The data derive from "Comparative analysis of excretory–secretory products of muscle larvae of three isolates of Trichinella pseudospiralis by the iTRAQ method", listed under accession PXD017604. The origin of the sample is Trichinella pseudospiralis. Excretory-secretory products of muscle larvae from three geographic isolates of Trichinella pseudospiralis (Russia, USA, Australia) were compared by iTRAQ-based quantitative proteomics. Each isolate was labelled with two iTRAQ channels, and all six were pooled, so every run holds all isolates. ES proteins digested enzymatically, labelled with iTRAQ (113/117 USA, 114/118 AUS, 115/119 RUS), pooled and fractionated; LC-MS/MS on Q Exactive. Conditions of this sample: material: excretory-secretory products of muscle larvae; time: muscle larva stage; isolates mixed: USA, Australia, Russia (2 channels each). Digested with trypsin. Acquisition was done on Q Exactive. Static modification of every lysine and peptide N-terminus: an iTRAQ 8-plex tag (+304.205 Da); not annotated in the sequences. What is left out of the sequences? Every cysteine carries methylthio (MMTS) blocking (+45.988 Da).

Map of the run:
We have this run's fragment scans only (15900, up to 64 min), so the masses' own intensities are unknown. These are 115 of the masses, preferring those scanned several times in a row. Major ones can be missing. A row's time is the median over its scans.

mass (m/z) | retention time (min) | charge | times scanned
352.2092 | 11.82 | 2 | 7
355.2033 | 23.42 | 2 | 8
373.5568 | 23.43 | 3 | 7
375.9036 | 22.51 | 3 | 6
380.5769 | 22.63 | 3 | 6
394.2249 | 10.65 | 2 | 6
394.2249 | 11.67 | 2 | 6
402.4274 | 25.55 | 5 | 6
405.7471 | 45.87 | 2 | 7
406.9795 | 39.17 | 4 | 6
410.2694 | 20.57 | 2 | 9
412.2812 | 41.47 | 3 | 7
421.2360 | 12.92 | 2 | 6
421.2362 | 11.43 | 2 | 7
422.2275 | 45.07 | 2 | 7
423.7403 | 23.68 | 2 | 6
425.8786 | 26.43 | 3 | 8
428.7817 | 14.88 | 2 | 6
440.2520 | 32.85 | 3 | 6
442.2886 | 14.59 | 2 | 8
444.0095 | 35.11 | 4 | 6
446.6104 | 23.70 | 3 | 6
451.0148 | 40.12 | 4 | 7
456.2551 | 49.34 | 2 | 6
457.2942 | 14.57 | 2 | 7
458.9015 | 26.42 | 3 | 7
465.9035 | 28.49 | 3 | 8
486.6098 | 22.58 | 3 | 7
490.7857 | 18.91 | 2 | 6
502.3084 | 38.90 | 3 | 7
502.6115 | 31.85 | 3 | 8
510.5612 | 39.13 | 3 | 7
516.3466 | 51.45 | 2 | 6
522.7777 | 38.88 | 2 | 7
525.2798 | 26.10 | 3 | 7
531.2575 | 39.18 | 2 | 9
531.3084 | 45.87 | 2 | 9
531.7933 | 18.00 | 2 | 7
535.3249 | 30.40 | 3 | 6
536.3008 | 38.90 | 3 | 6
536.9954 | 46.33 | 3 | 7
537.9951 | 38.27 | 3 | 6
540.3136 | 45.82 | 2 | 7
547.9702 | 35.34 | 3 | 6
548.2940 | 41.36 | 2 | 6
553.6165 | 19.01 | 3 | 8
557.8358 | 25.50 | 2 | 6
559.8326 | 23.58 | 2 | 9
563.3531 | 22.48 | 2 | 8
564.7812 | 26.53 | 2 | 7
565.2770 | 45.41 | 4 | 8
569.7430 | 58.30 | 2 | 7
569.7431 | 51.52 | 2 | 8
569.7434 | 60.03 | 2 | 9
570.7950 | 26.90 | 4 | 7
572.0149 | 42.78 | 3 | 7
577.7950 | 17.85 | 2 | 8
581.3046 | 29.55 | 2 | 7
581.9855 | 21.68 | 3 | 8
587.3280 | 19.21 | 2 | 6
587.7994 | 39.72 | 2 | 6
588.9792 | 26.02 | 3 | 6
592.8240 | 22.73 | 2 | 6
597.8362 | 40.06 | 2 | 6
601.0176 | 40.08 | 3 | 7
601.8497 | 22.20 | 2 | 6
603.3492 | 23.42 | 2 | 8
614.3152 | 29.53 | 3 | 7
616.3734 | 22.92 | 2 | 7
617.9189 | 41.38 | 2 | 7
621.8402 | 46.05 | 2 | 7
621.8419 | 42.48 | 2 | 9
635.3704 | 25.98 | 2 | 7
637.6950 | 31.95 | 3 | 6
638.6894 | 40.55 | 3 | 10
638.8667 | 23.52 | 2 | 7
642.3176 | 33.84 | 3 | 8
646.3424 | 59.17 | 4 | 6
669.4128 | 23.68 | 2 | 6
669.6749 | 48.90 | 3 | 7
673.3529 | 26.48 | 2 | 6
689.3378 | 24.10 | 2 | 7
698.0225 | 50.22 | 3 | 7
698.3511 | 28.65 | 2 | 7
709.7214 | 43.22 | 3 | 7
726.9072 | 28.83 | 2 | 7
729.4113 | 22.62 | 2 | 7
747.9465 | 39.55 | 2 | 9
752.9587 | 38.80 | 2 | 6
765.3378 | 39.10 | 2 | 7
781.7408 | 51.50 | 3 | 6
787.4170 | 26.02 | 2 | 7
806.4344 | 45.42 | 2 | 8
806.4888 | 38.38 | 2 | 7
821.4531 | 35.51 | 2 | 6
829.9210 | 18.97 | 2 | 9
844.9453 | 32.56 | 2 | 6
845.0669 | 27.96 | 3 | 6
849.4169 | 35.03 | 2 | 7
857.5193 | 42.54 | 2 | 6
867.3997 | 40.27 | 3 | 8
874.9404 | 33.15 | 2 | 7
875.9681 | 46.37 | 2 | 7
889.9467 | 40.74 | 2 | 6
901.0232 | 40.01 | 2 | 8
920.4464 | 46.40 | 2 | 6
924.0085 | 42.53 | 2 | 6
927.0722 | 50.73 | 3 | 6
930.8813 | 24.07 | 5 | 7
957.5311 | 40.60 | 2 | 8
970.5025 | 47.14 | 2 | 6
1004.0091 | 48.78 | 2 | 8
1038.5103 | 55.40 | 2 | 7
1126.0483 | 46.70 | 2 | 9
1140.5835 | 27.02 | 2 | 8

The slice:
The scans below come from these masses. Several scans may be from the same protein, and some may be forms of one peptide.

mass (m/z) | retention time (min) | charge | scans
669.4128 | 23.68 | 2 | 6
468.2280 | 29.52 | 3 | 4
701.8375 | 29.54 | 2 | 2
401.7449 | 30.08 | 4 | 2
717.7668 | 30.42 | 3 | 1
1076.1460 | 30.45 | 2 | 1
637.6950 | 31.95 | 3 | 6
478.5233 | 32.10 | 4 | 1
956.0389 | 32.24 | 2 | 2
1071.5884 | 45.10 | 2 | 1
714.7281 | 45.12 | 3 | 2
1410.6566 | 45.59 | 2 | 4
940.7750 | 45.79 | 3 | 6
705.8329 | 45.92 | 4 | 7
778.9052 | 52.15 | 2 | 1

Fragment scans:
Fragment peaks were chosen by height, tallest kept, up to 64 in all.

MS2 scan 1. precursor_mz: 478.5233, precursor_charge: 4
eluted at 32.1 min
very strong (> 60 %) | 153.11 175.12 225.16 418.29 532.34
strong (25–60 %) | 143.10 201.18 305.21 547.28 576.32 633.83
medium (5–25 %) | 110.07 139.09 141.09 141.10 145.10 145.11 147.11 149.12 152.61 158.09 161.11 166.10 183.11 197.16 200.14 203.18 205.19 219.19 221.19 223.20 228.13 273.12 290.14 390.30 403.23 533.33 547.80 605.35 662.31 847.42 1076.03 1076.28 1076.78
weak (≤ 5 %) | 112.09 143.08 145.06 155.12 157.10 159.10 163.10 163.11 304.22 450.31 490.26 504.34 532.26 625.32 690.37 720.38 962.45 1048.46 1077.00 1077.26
Potential peptides:
* INLN[Deamidated]GKDGSIDR (confidence 0.90)
From: ADP-ribose pyrophosphatase, mitochondrial (NUDT9, A0A0V1ID06)
Peaks accounted for:
y1: 175.12
y2: 290.14
y3: 403.23
y4: 490.26
y5: 547.28
y6: 662.31
y7^2: 547.80
y8^2: 576.32
y9^2: 633.83
y10^2: 690.37
b1: 418.29
b2: 532.34
y1-NH3: 158.09
y2-NH3: 273.12
y9-NH3^2: 625.32
a1: 390.30
a2: 504.34
int(N[Deamidated]GK): 605.35
int(N[Deamidated]GKD): 720.38
immonium R-NH3: 112.09
intact tag: 305.21

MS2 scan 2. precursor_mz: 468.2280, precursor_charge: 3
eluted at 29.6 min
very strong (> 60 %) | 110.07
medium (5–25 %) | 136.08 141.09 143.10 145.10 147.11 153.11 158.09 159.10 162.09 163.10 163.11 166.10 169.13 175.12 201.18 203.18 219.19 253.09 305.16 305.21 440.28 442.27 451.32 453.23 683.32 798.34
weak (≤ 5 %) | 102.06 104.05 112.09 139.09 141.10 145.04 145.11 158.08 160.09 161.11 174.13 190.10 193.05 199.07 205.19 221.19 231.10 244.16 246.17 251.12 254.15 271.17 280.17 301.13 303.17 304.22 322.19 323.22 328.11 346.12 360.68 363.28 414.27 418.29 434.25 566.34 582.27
Potential peptides:
* YHN[Deamidated]TEMFR (confidence 0.99)
From: ADP-ribose pyrophosphatase, mitochondrial (NUDT9, A0A0V1ID06)
Peaks accounted for:
y1: 175.12
y2: 322.19
y3: 453.23
y4: 582.27
y5: 683.32
y6: 798.34
b2^2: 303.17
b3^2: 360.68
y1-NH3: 158.09
y2-NH3: 305.16
a1: 440.28
int(TE): 231.10
int(HN[Deamidated]): 253.09
int(N[Deamidated]TE-H2O): 328.11
int(N[Deamidated]TE): 346.12
immonium E: 102.06
immonium M: 104.05
immonium H: 110.07
immonium R-NH3: 112.09
immonium Y: 136.08
intact tag: 305.21

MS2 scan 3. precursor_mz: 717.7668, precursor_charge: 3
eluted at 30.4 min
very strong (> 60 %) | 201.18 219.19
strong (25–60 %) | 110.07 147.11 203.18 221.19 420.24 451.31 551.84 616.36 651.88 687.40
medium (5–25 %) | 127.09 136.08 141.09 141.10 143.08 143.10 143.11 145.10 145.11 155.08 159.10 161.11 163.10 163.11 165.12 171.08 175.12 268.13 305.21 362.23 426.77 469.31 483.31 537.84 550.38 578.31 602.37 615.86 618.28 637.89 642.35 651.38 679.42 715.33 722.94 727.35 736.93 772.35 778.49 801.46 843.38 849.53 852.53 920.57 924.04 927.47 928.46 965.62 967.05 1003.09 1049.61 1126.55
Potential peptides:
* DKLHEAAVEVK (confidence 0.99)
From: ADP-ribose pyrophosphatase, mitochondrial (NUDT9, A0A0V1ID06)
Peaks accounted for:
y1: 451.31
y2: 550.38
y3: 679.42
y4: 778.49
y5: 849.53
y7: 1049.61
b1: 420.24
b2: 852.53
b2^2: 426.77
b3: 965.62
b3^2: 483.31
b4^2: 551.84
b5^2: 616.36
b6^2: 651.88
b7^2: 687.40
b8^2: 736.93
b9^2: 801.46
immonium H: 110.07
intact tag: 305.21

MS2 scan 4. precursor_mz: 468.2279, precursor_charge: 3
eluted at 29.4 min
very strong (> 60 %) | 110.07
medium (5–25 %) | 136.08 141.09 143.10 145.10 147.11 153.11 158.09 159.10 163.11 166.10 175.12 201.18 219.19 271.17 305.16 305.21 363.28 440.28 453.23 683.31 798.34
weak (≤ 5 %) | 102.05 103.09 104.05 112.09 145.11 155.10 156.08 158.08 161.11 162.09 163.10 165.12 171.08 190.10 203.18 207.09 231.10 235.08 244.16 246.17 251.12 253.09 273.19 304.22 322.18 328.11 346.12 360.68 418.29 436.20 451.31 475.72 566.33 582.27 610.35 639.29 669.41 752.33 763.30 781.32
The same precursor as scan 2 and at about the same time. Recurring here: that scan's b3^2, y1, y2, y3, y4, y5 and y6.
Potential peptides:
* YHN[Deamidated]TEMFR (confidence 0.99)
From: ADP-ribose pyrophosphatase, mitochondrial (NUDT9, A0A0V1ID06)
Peaks accounted for:
y1: 175.12
y2: 322.18
y3: 453.23
y4: 582.27
y5: 683.31
y6: 798.34
b3^2: 360.68
b5^2: 475.72
y1-NH3: 158.09
y2-NH3: 305.16
y3-NH3: 436.20
y6-NH3: 781.32
a1: 440.28
int(TE): 231.10
int(HN[Deamidated]): 253.09
int(N[Deamidated]TE-H2O): 328.11
int(N[Deamidated]TE): 346.12
immonium E: 102.05
immonium M: 104.05
immonium H: 110.07
immonium R-NH3: 112.09
immonium Y: 136.08

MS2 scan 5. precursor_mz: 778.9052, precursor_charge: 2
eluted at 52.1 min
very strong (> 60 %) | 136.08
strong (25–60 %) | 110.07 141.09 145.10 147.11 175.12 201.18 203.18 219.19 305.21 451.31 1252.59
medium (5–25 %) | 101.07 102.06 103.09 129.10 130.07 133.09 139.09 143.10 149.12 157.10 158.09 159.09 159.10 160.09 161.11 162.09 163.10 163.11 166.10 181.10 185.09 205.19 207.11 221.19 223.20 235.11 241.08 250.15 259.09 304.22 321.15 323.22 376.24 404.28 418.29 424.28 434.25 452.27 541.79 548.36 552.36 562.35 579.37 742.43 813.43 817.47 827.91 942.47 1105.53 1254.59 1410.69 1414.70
Potential peptides:
* FYEGSFIAYR (confidence 0.85)
From: ADP-ribose pyrophosphatase, mitochondrial (NUDT9, A0A0V1ID06)
Peaks accounted for:
y1: 175.12
y7: 813.43
y8: 942.47
y9: 1105.53
y1-NH3: 158.09
y2-NH3: 321.15
a1: 424.28
immonium E: 102.06
immonium Y: 136.08

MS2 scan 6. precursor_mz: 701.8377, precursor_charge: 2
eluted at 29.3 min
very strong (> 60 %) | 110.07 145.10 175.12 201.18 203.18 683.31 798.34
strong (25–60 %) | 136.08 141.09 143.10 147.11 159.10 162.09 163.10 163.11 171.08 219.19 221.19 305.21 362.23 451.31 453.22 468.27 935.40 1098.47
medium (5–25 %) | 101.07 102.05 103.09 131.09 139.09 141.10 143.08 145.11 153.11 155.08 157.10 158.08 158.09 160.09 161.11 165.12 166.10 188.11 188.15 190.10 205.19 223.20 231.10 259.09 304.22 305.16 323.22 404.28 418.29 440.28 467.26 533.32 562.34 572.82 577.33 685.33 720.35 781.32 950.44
The same neutral mass as scan 4, at another charge and at about the same time. Shared peaks include scan 4's y1, y3, y5 and y6.
Potential peptides:
* YHN[Deamidated]TEMFR (confidence 0.99)
From: ADP-ribose pyrophosphatase, mitochondrial (NUDT9, A0A0V1ID06)
Peaks accounted for:
y1: 175.12
y3: 453.22
y5: 683.31
y6: 798.34
y7: 935.40
b1: 468.27
b3: 720.35
b5: 950.44
y1-NH3: 158.09
y2-NH3: 305.16
y6-NH3: 781.32
a1: 440.28
a2: 577.33
immonium E: 102.05
immonium H: 110.07
immonium Y: 136.08

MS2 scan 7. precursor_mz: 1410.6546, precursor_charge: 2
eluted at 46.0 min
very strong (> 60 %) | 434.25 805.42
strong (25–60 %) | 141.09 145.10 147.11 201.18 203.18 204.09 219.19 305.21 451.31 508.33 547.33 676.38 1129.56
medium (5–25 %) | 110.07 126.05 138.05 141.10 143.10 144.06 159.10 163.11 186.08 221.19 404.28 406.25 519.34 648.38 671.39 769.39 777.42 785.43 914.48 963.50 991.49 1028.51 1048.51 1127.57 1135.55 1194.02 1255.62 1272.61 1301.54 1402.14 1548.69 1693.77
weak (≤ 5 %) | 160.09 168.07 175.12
Potential peptides:
* EIEEWGSHSGCQVNENYGK (confidence 0.99)
From: ADP-ribose pyrophosphatase, mitochondrial (NUDT9, A0A0V1ID06)
Peaks accounted for:
y1: 451.31
y2: 508.33
y3: 671.39
y4: 785.43
y5: 914.48
y6: 1028.51
y11: 1548.69
y18^2: 1194.02
b1: 434.25
b2: 547.33
b3: 676.38
b4: 805.42
b5: 991.49
b6: 1048.51
b7: 1135.55
b8: 1272.61
a1: 406.25
a2: 519.34
a3: 648.38
a4: 777.42
a5: 963.50
precursor-NH3^2: 1402.14
immonium H: 110.07
intact tag: 305.21

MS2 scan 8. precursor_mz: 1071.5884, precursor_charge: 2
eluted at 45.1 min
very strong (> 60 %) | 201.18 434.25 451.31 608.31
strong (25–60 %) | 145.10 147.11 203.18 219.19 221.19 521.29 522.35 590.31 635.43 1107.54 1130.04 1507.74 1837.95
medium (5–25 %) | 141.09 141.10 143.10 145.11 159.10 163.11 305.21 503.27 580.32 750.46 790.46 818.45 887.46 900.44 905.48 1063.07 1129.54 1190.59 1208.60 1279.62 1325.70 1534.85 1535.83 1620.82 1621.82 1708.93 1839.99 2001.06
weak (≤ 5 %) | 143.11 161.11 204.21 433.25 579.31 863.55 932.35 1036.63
Potential peptides:
* ESSPLSSDTALDIAK (confidence 0.99)
From: ADP-ribose pyrophosphatase, mitochondrial (NUDT9, A0A0V1ID06)
Peaks accounted for:
y1: 451.31
y2: 522.35
y3: 635.43
y4: 750.46
y5: 863.55
y12: 1534.85
y14: 1708.93
b1: 434.25
b2: 521.29
b3: 608.31
b5: 818.45
b6: 905.48
b8: 1107.54
b9: 1208.60
b10: 1279.62
b12: 1507.74
b13: 1620.82
b2-H2O: 503.27
b3-H2O: 590.31
b6-H2O: 887.46
b9-H2O: 1190.59
a3: 580.32
a5: 790.46
precursor-NH3^2: 1063.07
intact tag: 305.21
b13 isotope: 1621.82

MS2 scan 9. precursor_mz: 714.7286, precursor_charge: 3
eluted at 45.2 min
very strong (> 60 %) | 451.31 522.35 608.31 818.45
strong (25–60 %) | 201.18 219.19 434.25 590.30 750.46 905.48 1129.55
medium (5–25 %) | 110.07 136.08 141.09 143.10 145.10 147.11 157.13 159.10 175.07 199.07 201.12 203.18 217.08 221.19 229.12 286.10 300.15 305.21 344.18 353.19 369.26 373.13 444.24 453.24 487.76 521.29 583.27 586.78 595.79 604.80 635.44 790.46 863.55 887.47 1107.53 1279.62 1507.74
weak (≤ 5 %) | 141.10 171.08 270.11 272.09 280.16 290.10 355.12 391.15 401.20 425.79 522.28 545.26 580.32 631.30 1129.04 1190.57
Same neutral mass as scan 8, at another charge and at about the same time. Recurring here: that scan's b8, b10, b12, y1, y2, y3, y4 and y5.
Potential peptides:
* ESSPLSSDTALDIAK (confidence 0.99)
From: ADP-ribose pyrophosphatase, mitochondrial (NUDT9, A0A0V1ID06)
Peaks accounted for:
y1: 451.31
y2: 522.35
y3: 635.44
y4: 750.46
y5: 863.55
b1: 434.25
b2: 521.29
b3: 608.31
b5: 818.45
b6: 905.48
b8: 1107.53
b10: 1279.62
b12: 1507.74
b3-H2O: 590.30
b6-H2O: 887.47
b9-H2O: 1190.57
a3: 580.32
a5: 790.46
int(SS): 175.07
int(DT-H2O): 199.07
int(LS): 201.12
int(DT): 217.08
int(SSD-H2O): 272.09
int(SSD): 290.10
int(ALD): 300.15

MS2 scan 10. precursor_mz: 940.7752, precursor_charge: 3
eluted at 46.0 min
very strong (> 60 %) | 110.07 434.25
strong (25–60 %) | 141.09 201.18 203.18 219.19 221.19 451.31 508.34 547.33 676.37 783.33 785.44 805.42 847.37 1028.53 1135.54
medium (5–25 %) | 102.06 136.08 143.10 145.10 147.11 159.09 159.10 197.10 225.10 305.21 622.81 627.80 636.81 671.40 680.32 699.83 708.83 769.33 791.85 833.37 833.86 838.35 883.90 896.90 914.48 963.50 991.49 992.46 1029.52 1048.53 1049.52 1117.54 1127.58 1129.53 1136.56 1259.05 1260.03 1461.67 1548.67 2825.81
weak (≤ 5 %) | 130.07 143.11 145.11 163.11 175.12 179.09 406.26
The same neutral mass as scan 7, in a different charge state and at about the same time. Shared peaks include that scan's b7, y1, y2, y3, y4, y5, y6 and y11.
Potential peptides:
* EIEEWGSHSGCQVNENYGK (confidence 0.99)
From: ADP-ribose pyrophosphatase, mitochondrial (NUDT9, A0A0V1ID06)
Peaks accounted for:
y1: 451.31
y2: 508.34
y3: 671.40
y4: 785.44
y5: 914.48
y6: 1028.53
y7: 1127.58
y10: 1461.67
y11: 1548.67
b1: 434.25
b2: 547.33
b3: 676.37
b4: 805.42
b5: 991.49
b6: 1048.53
b7: 1135.54
b8^2: 636.81
b9^2: 680.32
b10^2: 708.83
b11^2: 783.33
b12^2: 847.37
b13^2: 896.90
b7-H2O: 1117.54
b8-H2O^2: 627.80
b10-H2O^2: 699.83
b12-H2O^2: 838.35
a1: 406.26
a5: 963.50
int(SH-CO): 197.10
int(SH): 225.10
immonium E: 102.06
immonium H: 110.07
immonium Y: 136.08
immonium W: 159.09
intact tag: 305.21

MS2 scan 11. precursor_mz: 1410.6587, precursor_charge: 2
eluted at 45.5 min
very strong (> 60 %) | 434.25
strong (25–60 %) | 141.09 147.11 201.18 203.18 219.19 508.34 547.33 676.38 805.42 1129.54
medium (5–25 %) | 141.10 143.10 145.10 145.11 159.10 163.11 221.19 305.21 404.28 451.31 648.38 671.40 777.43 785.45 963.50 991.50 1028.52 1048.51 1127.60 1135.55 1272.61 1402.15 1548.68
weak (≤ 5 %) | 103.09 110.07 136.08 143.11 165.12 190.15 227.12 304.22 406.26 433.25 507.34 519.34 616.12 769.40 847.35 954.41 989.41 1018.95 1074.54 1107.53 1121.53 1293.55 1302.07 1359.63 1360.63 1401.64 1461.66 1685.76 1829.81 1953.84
The same neutral mass as scan 10, at another charge and at about the same time. The peaks in common include that scan's y1, y2, y3, y4, y6, y7, y10 and y11.
Potential peptides:
* EIEEWGSHSGCQVNENYGK (confidence 0.99)
From: ADP-ribose pyrophosphatase, mitochondrial (NUDT9, A0A0V1ID06)
Peaks accounted for:
y1: 451.31
y2: 508.34
y3: 671.40
y4: 785.45
y6: 1028.52
y7: 1127.60
y10: 1461.66
y11: 1548.68
y12: 1685.76
y14: 1829.81
b1: 434.25
b2: 547.33
b3: 676.38
b4: 805.42
b5: 991.50
b6: 1048.51
b7: 1135.55
b8: 1272.61
b9: 1359.63
b12^2: 847.35
a1: 406.26
a2: 519.34
a3: 648.38
a4: 777.43
a5: 963.50
precursor-H2O^2: 1401.64
precursor-NH3^2: 1402.15
immonium H: 110.07
immonium Y: 136.08
intact tag: 305.21
b9 isotope: 1360.63

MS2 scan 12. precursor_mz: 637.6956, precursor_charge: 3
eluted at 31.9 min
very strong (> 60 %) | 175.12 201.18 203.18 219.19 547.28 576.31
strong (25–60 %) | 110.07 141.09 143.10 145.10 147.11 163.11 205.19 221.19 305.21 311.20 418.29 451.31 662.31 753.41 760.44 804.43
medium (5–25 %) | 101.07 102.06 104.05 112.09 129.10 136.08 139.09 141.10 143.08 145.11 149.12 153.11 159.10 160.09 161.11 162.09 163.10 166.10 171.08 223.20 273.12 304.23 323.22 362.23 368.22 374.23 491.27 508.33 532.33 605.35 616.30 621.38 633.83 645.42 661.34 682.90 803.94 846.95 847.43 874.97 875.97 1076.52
The same neutral mass as scan 1, in a different charge state and at about the same time. Shared peaks include that scan's b1, b2, y1, y5, y6, y8^2 and y9^2.
Potential peptides:
* INLN[Deamidated]GKDGSIDR (confidence 0.99)
From: ADP-ribose pyrophosphatase, mitochondrial (NUDT9, A0A0V1ID06)
Peaks accounted for:
y1: 175.12
y5: 547.28
y6: 662.31
y8^2: 576.31
y9^2: 633.83
b1: 418.29
b2: 532.33
b3: 645.42
b4: 760.44
b7^2: 682.90
y2-NH3: 273.12
int(N[Deamidated]GK): 605.35
immonium R-NH3: 112.09
intact tag: 305.21

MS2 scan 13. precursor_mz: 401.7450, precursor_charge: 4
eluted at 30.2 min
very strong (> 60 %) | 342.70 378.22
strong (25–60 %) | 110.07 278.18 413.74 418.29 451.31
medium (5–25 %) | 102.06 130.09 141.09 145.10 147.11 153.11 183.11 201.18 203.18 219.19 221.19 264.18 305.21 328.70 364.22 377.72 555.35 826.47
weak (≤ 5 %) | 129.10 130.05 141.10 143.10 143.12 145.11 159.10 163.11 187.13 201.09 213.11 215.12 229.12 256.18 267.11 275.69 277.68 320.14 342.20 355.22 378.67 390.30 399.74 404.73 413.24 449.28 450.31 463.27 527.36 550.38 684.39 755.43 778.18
Against scan 3, this peptide measures about 547.33 Da lighter. The peaks in common include that scan's y1 and y2. Moved by the same mass, divided by the ion's charge: scan 3's b3 to 418.29 (b1 here), b4^2 to 278.18 (b2^2 here), b5^2 to 342.70 (b3^2 here), b6^2 to 378.22 (b4^2 here), b7^2 to 413.74 (b5^2 here).
Potential peptides:
* LHEAAVEVK (confidence 0.99)
From: ADP-ribose pyrophosphatase, mitochondrial (NUDT9, A0A0V1ID06)
Peaks accounted for:
y1: 451.31
y2: 550.38
y2^2: 275.69
b1: 418.29
b2: 555.35
b2^2: 278.18
b3: 684.39
b3^2: 342.70
b4: 755.43
b4^2: 378.22
b5: 826.47
b5^2: 413.74
b6^2: 463.27
b5-H2O^2: 404.73
a1: 390.30
a2: 527.36
int(EA): 201.09
int(VE): 229.12
int(HE): 267.11
immonium E: 102.06
immonium H: 110.07
intact tag: 305.21

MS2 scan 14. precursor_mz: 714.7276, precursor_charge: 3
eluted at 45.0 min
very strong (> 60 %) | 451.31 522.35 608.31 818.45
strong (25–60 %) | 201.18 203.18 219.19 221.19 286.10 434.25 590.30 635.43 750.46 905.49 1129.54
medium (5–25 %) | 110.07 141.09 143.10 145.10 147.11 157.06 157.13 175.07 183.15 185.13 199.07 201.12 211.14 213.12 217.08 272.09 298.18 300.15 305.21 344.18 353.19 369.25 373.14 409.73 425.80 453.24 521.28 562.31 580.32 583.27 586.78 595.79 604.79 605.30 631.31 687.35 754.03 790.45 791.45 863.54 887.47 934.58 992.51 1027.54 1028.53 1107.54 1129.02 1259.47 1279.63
The same neutral mass as scan 8, at another charge and at about the same time. Shared peaks include that scan's b5, b8, b10, y1, y2, y3, y4 and y5.
Potential peptides:
* ESSPLSSDTALDIAK (confidence 0.99)
From: ADP-ribose pyrophosphatase, mitochondrial (NUDT9, A0A0V1ID06)
Peaks accounted for:
y1: 451.31
y2: 522.35
y3: 635.43
y4: 750.46
y5: 863.54
y6: 934.58
b1: 434.25
b2: 521.28
b3: 608.31
b5: 818.45
b7: 992.51
b8: 1107.54
b10: 1279.63
b3-H2O: 590.30
b4-H2O: 687.35
b6-H2O: 887.47
a3: 580.32
a5: 790.45
int(SS-H2O): 157.06
int(SS): 175.07
int(PL-CO): 183.15
int(DT-H2O): 199.07
int(LS): 201.12
int(PL): 211.14
int(DT): 217.08
int(ALD): 300.15
intact tag: 305.21

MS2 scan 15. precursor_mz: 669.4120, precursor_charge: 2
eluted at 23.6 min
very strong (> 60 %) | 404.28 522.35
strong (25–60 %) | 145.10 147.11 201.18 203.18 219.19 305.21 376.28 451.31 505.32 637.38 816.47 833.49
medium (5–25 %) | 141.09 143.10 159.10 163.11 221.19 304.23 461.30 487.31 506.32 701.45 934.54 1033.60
Potential peptides:
* VTPVN[Deamidated]AK (confidence 0.99)
From: ADP-ribose pyrophosphatase, mitochondrial (NUDT9, A0A0V1ID06)
Peaks accounted for:
y1: 451.31
y2: 522.35
y3: 637.38
y5: 833.49
y6: 934.54
b1: 404.28
b2: 505.32
b4: 701.45
b5: 816.47
b2-H2O: 487.31
a1: 376.28
intact tag: 305.21

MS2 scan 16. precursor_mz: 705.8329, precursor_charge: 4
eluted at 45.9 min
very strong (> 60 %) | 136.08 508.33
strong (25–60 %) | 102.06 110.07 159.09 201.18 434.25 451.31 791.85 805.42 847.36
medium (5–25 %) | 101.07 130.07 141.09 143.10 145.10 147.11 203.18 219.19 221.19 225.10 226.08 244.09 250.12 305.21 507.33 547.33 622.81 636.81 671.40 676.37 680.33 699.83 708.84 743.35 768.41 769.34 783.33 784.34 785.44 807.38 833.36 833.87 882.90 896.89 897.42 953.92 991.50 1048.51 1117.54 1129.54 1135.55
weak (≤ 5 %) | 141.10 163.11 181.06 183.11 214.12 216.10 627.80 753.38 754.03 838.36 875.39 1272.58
The same neutral mass as scan 11, in a different charge state and at about the same time. Recurring here: that scan's b6, b7, b8, b12^2, y1, y2, y3 and y4.
Potential peptides:
* EIEEWGSHSGCQVNENYGK (confidence 0.99)
From: ADP-ribose pyrophosphatase, mitochondrial (NUDT9, A0A0V1ID06)
Peaks accounted for:
y1: 451.31
y2: 508.33
y3: 671.40
y4: 785.44
b1: 434.25
b2: 547.33
b3: 676.37
b4: 805.42
b5: 991.50
b6: 1048.51
b7: 1135.55
b8: 1272.58
b8^2: 636.81
b9^2: 680.33
b10^2: 708.84
b11^2: 783.33
b12^2: 847.36
b13^2: 896.89
b14^2: 953.92
y4-NH3: 768.41
b7-H2O: 1117.54
b8-H2O^2: 627.80
b10-H2O^2: 699.83
b12-H2O^2: 838.36
int(VN): 214.12
int(NE-CO): 216.10
int(SH): 225.10
int(NE-H2O): 226.08
int(NE): 244.09
immonium Q: 101.07
immonium E: 102.06
immonium H: 110.07
immonium Y: 136.08
immonium W: 159.09
intact tag: 305.21

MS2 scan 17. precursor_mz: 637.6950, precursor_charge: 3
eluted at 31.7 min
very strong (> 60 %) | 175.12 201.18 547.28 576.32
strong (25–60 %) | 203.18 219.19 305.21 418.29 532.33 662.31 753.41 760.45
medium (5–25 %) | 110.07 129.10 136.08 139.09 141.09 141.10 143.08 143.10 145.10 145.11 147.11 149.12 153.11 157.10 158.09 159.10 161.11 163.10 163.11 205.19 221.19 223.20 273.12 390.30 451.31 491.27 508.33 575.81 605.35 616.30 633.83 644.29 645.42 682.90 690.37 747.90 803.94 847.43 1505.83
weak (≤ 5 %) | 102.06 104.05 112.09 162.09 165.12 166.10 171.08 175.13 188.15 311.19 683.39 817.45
Same neutral mass as scan 1, at another charge and at about the same time. Recurring here: that scan's b1, b2, y1, y5, y6, y8^2, y9^2 and y10^2.
Potential peptides:
* INLN[Deamidated]GKDGSIDR (confidence 0.99)
From: ADP-ribose pyrophosphatase, mitochondrial (NUDT9, A0A0V1ID06)
Peaks accounted for:
y1: 175.12
y5: 547.28
y6: 662.31
y8^2: 576.32
y9^2: 633.83
y10^2: 690.37
b1: 418.29
b2: 532.33
b3: 645.42
b4: 760.45
b7^2: 682.90
y1-NH3: 158.09
y2-NH3: 273.12
y6-H2O: 644.29
a1: 390.30
int(N[Deamidated]GK): 605.35
immonium R-NH3: 112.09
intact tag: 305.21

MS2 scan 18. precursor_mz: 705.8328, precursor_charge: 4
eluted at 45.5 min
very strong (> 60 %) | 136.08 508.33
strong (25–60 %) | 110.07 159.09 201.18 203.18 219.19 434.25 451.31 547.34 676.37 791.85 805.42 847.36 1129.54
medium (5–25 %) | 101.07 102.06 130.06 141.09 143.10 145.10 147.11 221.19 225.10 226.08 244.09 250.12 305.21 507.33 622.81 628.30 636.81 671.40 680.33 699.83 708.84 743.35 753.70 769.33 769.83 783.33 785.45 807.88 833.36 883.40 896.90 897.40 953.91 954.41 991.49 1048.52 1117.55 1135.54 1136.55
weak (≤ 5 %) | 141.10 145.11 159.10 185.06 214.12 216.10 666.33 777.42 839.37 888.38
The same precursor as scan 16 and at about the same time. Recurring here: that scan's b11^2, b12^2, b13^2, b14^2, y1, y2, y3 and y4.
Potential peptides:
* EIEEWGSHSGCQVNENYGK (confidence 0.99)
From: ADP-ribose pyrophosphatase, mitochondrial (NUDT9, A0A0V1ID06)
Peaks accounted for:
y1: 451.31
y2: 508.33
y3: 671.40
y4: 785.45
b1: 434.25
b2: 547.34
b3: 676.37
b4: 805.42
b5: 991.49
b6: 1048.52
b7: 1135.54
b8^2: 636.81
b9^2: 680.33
b10^2: 708.84
b11^2: 783.33
b12^2: 847.36
b13^2: 896.90
b14^2: 953.91
b7-H2O: 1117.55
b10-H2O^2: 699.83
b13-NH3^2: 888.38
int(VN): 214.12
int(NE-CO): 216.10
int(SH): 225.10
int(NE-H2O): 226.08
int(NE): 244.09
immonium Q: 101.07
immonium E: 102.06
immonium H: 110.07
immonium Y: 136.08
immonium W: 159.09
b13^2 isotope: 897.40
b14^2 isotope: 954.41

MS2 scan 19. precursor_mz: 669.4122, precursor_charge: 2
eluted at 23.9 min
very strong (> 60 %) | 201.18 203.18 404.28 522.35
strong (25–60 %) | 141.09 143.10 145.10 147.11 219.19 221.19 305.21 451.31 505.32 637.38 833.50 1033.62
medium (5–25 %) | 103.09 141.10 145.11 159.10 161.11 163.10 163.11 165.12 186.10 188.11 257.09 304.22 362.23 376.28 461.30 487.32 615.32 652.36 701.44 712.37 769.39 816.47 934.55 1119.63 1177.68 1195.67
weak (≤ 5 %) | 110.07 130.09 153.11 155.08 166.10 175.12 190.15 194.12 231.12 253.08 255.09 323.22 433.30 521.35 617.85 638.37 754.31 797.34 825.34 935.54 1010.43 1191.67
Same precursor as scan 15 and at about the same time. Shared peaks include scan 15's b2, b4, b5, y1, y2, y3, y5 and y6.
Potential peptides:
* VTPVN[Deamidated]AK (confidence 0.99)
From: ADP-ribose pyrophosphatase, mitochondrial (NUDT9, A0A0V1ID06)
Peaks accounted for:
y1: 451.31
y2: 522.35
y3: 637.38
y5: 833.50
y6: 934.55
b1: 404.28
b2: 505.32
b4: 701.44
b5: 816.47
y1-H2O: 433.30
b2-H2O: 487.32
a1: 376.28
intact tag: 305.21

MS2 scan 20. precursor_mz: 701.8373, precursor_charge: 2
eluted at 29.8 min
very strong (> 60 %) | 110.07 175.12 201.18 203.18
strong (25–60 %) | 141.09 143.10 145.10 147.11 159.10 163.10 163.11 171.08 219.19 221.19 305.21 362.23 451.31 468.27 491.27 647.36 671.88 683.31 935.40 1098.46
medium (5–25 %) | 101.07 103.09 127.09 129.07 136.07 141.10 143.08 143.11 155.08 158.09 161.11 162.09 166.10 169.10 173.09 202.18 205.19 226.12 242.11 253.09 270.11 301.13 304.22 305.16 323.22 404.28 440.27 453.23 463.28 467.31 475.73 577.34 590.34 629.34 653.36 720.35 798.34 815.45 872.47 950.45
The same precursor as scan 6 and at about the same time. Recurring here: scan 6's b3, b5, y1, y3, y5, y6 and y7.
Potential peptides:
* YHN[Deamidated]TEMFR (confidence 0.99)
From: ADP-ribose pyrophosphatase, mitochondrial (NUDT9, A0A0V1ID06)
Peaks accounted for:
y1: 175.12
y3: 453.23
y5: 683.31
y6: 798.34
y7: 935.40
b3: 720.35
b5: 950.45
b5^2: 475.73
y1-NH3: 158.09
y2-NH3: 305.16
a1: 440.27
a2: 577.34
immonium H: 110.07
immonium Y: 136.07

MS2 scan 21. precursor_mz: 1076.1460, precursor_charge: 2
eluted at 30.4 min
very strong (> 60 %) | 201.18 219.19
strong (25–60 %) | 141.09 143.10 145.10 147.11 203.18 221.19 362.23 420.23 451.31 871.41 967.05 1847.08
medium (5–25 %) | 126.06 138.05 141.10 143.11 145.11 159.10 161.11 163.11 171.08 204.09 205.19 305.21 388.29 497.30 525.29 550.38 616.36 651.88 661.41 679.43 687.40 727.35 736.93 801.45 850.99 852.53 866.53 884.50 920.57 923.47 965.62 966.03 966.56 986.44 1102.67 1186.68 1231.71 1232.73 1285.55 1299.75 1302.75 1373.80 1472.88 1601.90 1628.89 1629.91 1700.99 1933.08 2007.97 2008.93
Same neutral mass as scan 3, in a different charge state and at about the same time. Shared peaks include that scan's b5^2, b6^2, b7^2, b8^2, b9^2, y1, y2 and y3.
Potential peptides:
* DKLHEAAVEVK (confidence 0.99)
From: ADP-ribose pyrophosphatase, mitochondrial (NUDT9, A0A0V1ID06)
Peaks accounted for:
y1: 451.31
y2: 550.38
y3: 679.43
y6: 920.57
y8: 1186.68
y9: 1299.75
y10^2: 866.53
b1: 420.23
b2: 852.53
b3: 965.62
b4: 1102.67
b5: 1231.71
b5^2: 616.36
b6: 1302.75
b6^2: 651.88
b7: 1373.80
b7^2: 687.40
b8: 1472.88
b8^2: 736.93
b9: 1601.90
b9^2: 801.45
b10: 1700.99
b10^2: 850.99
y3-H2O: 661.41
intact tag: 305.21

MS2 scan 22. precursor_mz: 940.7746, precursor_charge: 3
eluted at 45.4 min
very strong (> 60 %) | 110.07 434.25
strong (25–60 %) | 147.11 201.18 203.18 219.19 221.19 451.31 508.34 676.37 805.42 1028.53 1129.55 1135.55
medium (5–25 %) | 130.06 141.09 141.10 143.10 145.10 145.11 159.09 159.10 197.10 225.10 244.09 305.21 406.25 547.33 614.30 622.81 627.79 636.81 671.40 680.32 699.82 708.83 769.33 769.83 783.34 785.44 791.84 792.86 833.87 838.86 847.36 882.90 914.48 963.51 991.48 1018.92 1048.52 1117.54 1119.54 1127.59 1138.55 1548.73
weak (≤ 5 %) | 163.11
The same neutral mass as scan 18, in a different charge state and at about the same time. Shared peaks include that scan's b9^2, b10^2, b11^2, b12^2, y1, y2, y3 and y4.
Potential peptides:
* EIEEWGSHSGCQVNENYGK (confidence 0.99)
From: ADP-ribose pyrophosphatase, mitochondrial (NUDT9, A0A0V1ID06)
Peaks accounted for:
y1: 451.31
y2: 508.34
y3: 671.40
y4: 785.44
y5: 914.48
y6: 1028.53
y7: 1127.59
b1: 434.25
b2: 547.33
b3: 676.37
b4: 805.42
b5: 991.48
b6: 1048.52
b7: 1135.55
b8^2: 636.81
b9^2: 680.32
b10^2: 708.83
b11^2: 783.34
b12^2: 847.36
b7-H2O: 1117.54
b8-H2O^2: 627.79
b10-H2O^2: 699.82
b12-NH3^2: 838.86
a1: 406.25
int(SH-CO): 197.10
int(SH): 225.10
int(NE): 244.09
immonium H: 110.07
immonium W: 159.09
intact tag: 305.21

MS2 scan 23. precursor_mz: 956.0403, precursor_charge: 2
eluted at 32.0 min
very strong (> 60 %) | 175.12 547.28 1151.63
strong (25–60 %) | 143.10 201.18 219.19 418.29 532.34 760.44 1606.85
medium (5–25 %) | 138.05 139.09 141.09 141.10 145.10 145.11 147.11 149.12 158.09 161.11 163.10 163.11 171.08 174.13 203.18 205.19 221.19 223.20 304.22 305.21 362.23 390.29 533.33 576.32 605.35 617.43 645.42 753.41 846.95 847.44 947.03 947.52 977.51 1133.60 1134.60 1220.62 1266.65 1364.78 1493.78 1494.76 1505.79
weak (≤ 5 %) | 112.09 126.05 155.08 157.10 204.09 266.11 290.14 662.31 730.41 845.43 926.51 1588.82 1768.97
The same neutral mass as scan 12, in a different charge state and at about the same time. The peaks in common include that scan's b1, b2, b3, b4, y1, y5, y6 and y8^2.
Potential peptides:
* INLN[Deamidated]GKDGSIDR (confidence 0.99)
From: ADP-ribose pyrophosphatase, mitochondrial (NUDT9, A0A0V1ID06)
Peaks accounted for:
y1: 175.12
y2: 290.14
y5: 547.28
y6: 662.31
y8: 1151.63
y8^2: 576.32
y9: 1266.65
y11: 1493.78
b1: 418.29
b2: 532.34
b3: 645.42
b4: 760.44
b7: 1364.78
y1-NH3: 158.09
y8-H2O: 1133.60
y8-NH3: 1134.60
a1: 390.29
a3: 617.43
precursor-H2O^2: 947.03
precursor-NH3^2: 947.52
int(N[Deamidated]GK): 605.35
immonium R-NH3: 112.09

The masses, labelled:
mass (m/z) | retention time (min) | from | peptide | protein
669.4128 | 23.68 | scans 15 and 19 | VTPVN[Deamidated]AK | NUDT9
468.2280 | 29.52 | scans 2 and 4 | YHN[Deamidated]TEMFR | NUDT9
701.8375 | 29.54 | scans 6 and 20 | YHN[Deamidated]TEMFR | NUDT9
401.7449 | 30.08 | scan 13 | LHEAAVEVK | NUDT9
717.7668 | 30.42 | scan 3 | DKLHEAAVEVK | NUDT9
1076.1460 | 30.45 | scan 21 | DKLHEAAVEVK | NUDT9
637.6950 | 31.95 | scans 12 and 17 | INLN[Deamidated]GKDGSIDR | NUDT9
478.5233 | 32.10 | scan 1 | INLN[Deamidated]GKDGSIDR | NUDT9
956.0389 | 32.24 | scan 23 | INLN[Deamidated]GKDGSIDR | NUDT9
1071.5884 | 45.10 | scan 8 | ESSPLSSDTALDIAK | NUDT9
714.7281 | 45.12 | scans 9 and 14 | ESSPLSSDTALDIAK | NUDT9
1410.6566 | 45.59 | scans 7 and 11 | EIEEWGSHSGCQVNENYGK | NUDT9
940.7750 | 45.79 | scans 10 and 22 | EIEEWGSHSGCQVNENYGK | NUDT9
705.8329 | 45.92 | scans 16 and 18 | EIEEWGSHSGCQVNENYGK | NUDT9
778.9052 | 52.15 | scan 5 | FYEGSFIAYR | NUDT9

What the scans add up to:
- Scans 1, 2, 3, 4, 5, 6, 7, 8, 9, 10, 11, 12, 13, 14, 15, 16, 17, 18, 19, 20, 21, 22 and 23: 8 peptides of ADP-ribose pyrophosphatase, mitochondrial (NUDT9, A0A0V1ID06). These scans cover residues 74-88, 138-156, 210-234, 258-269 and 453-463 of its 529 residues.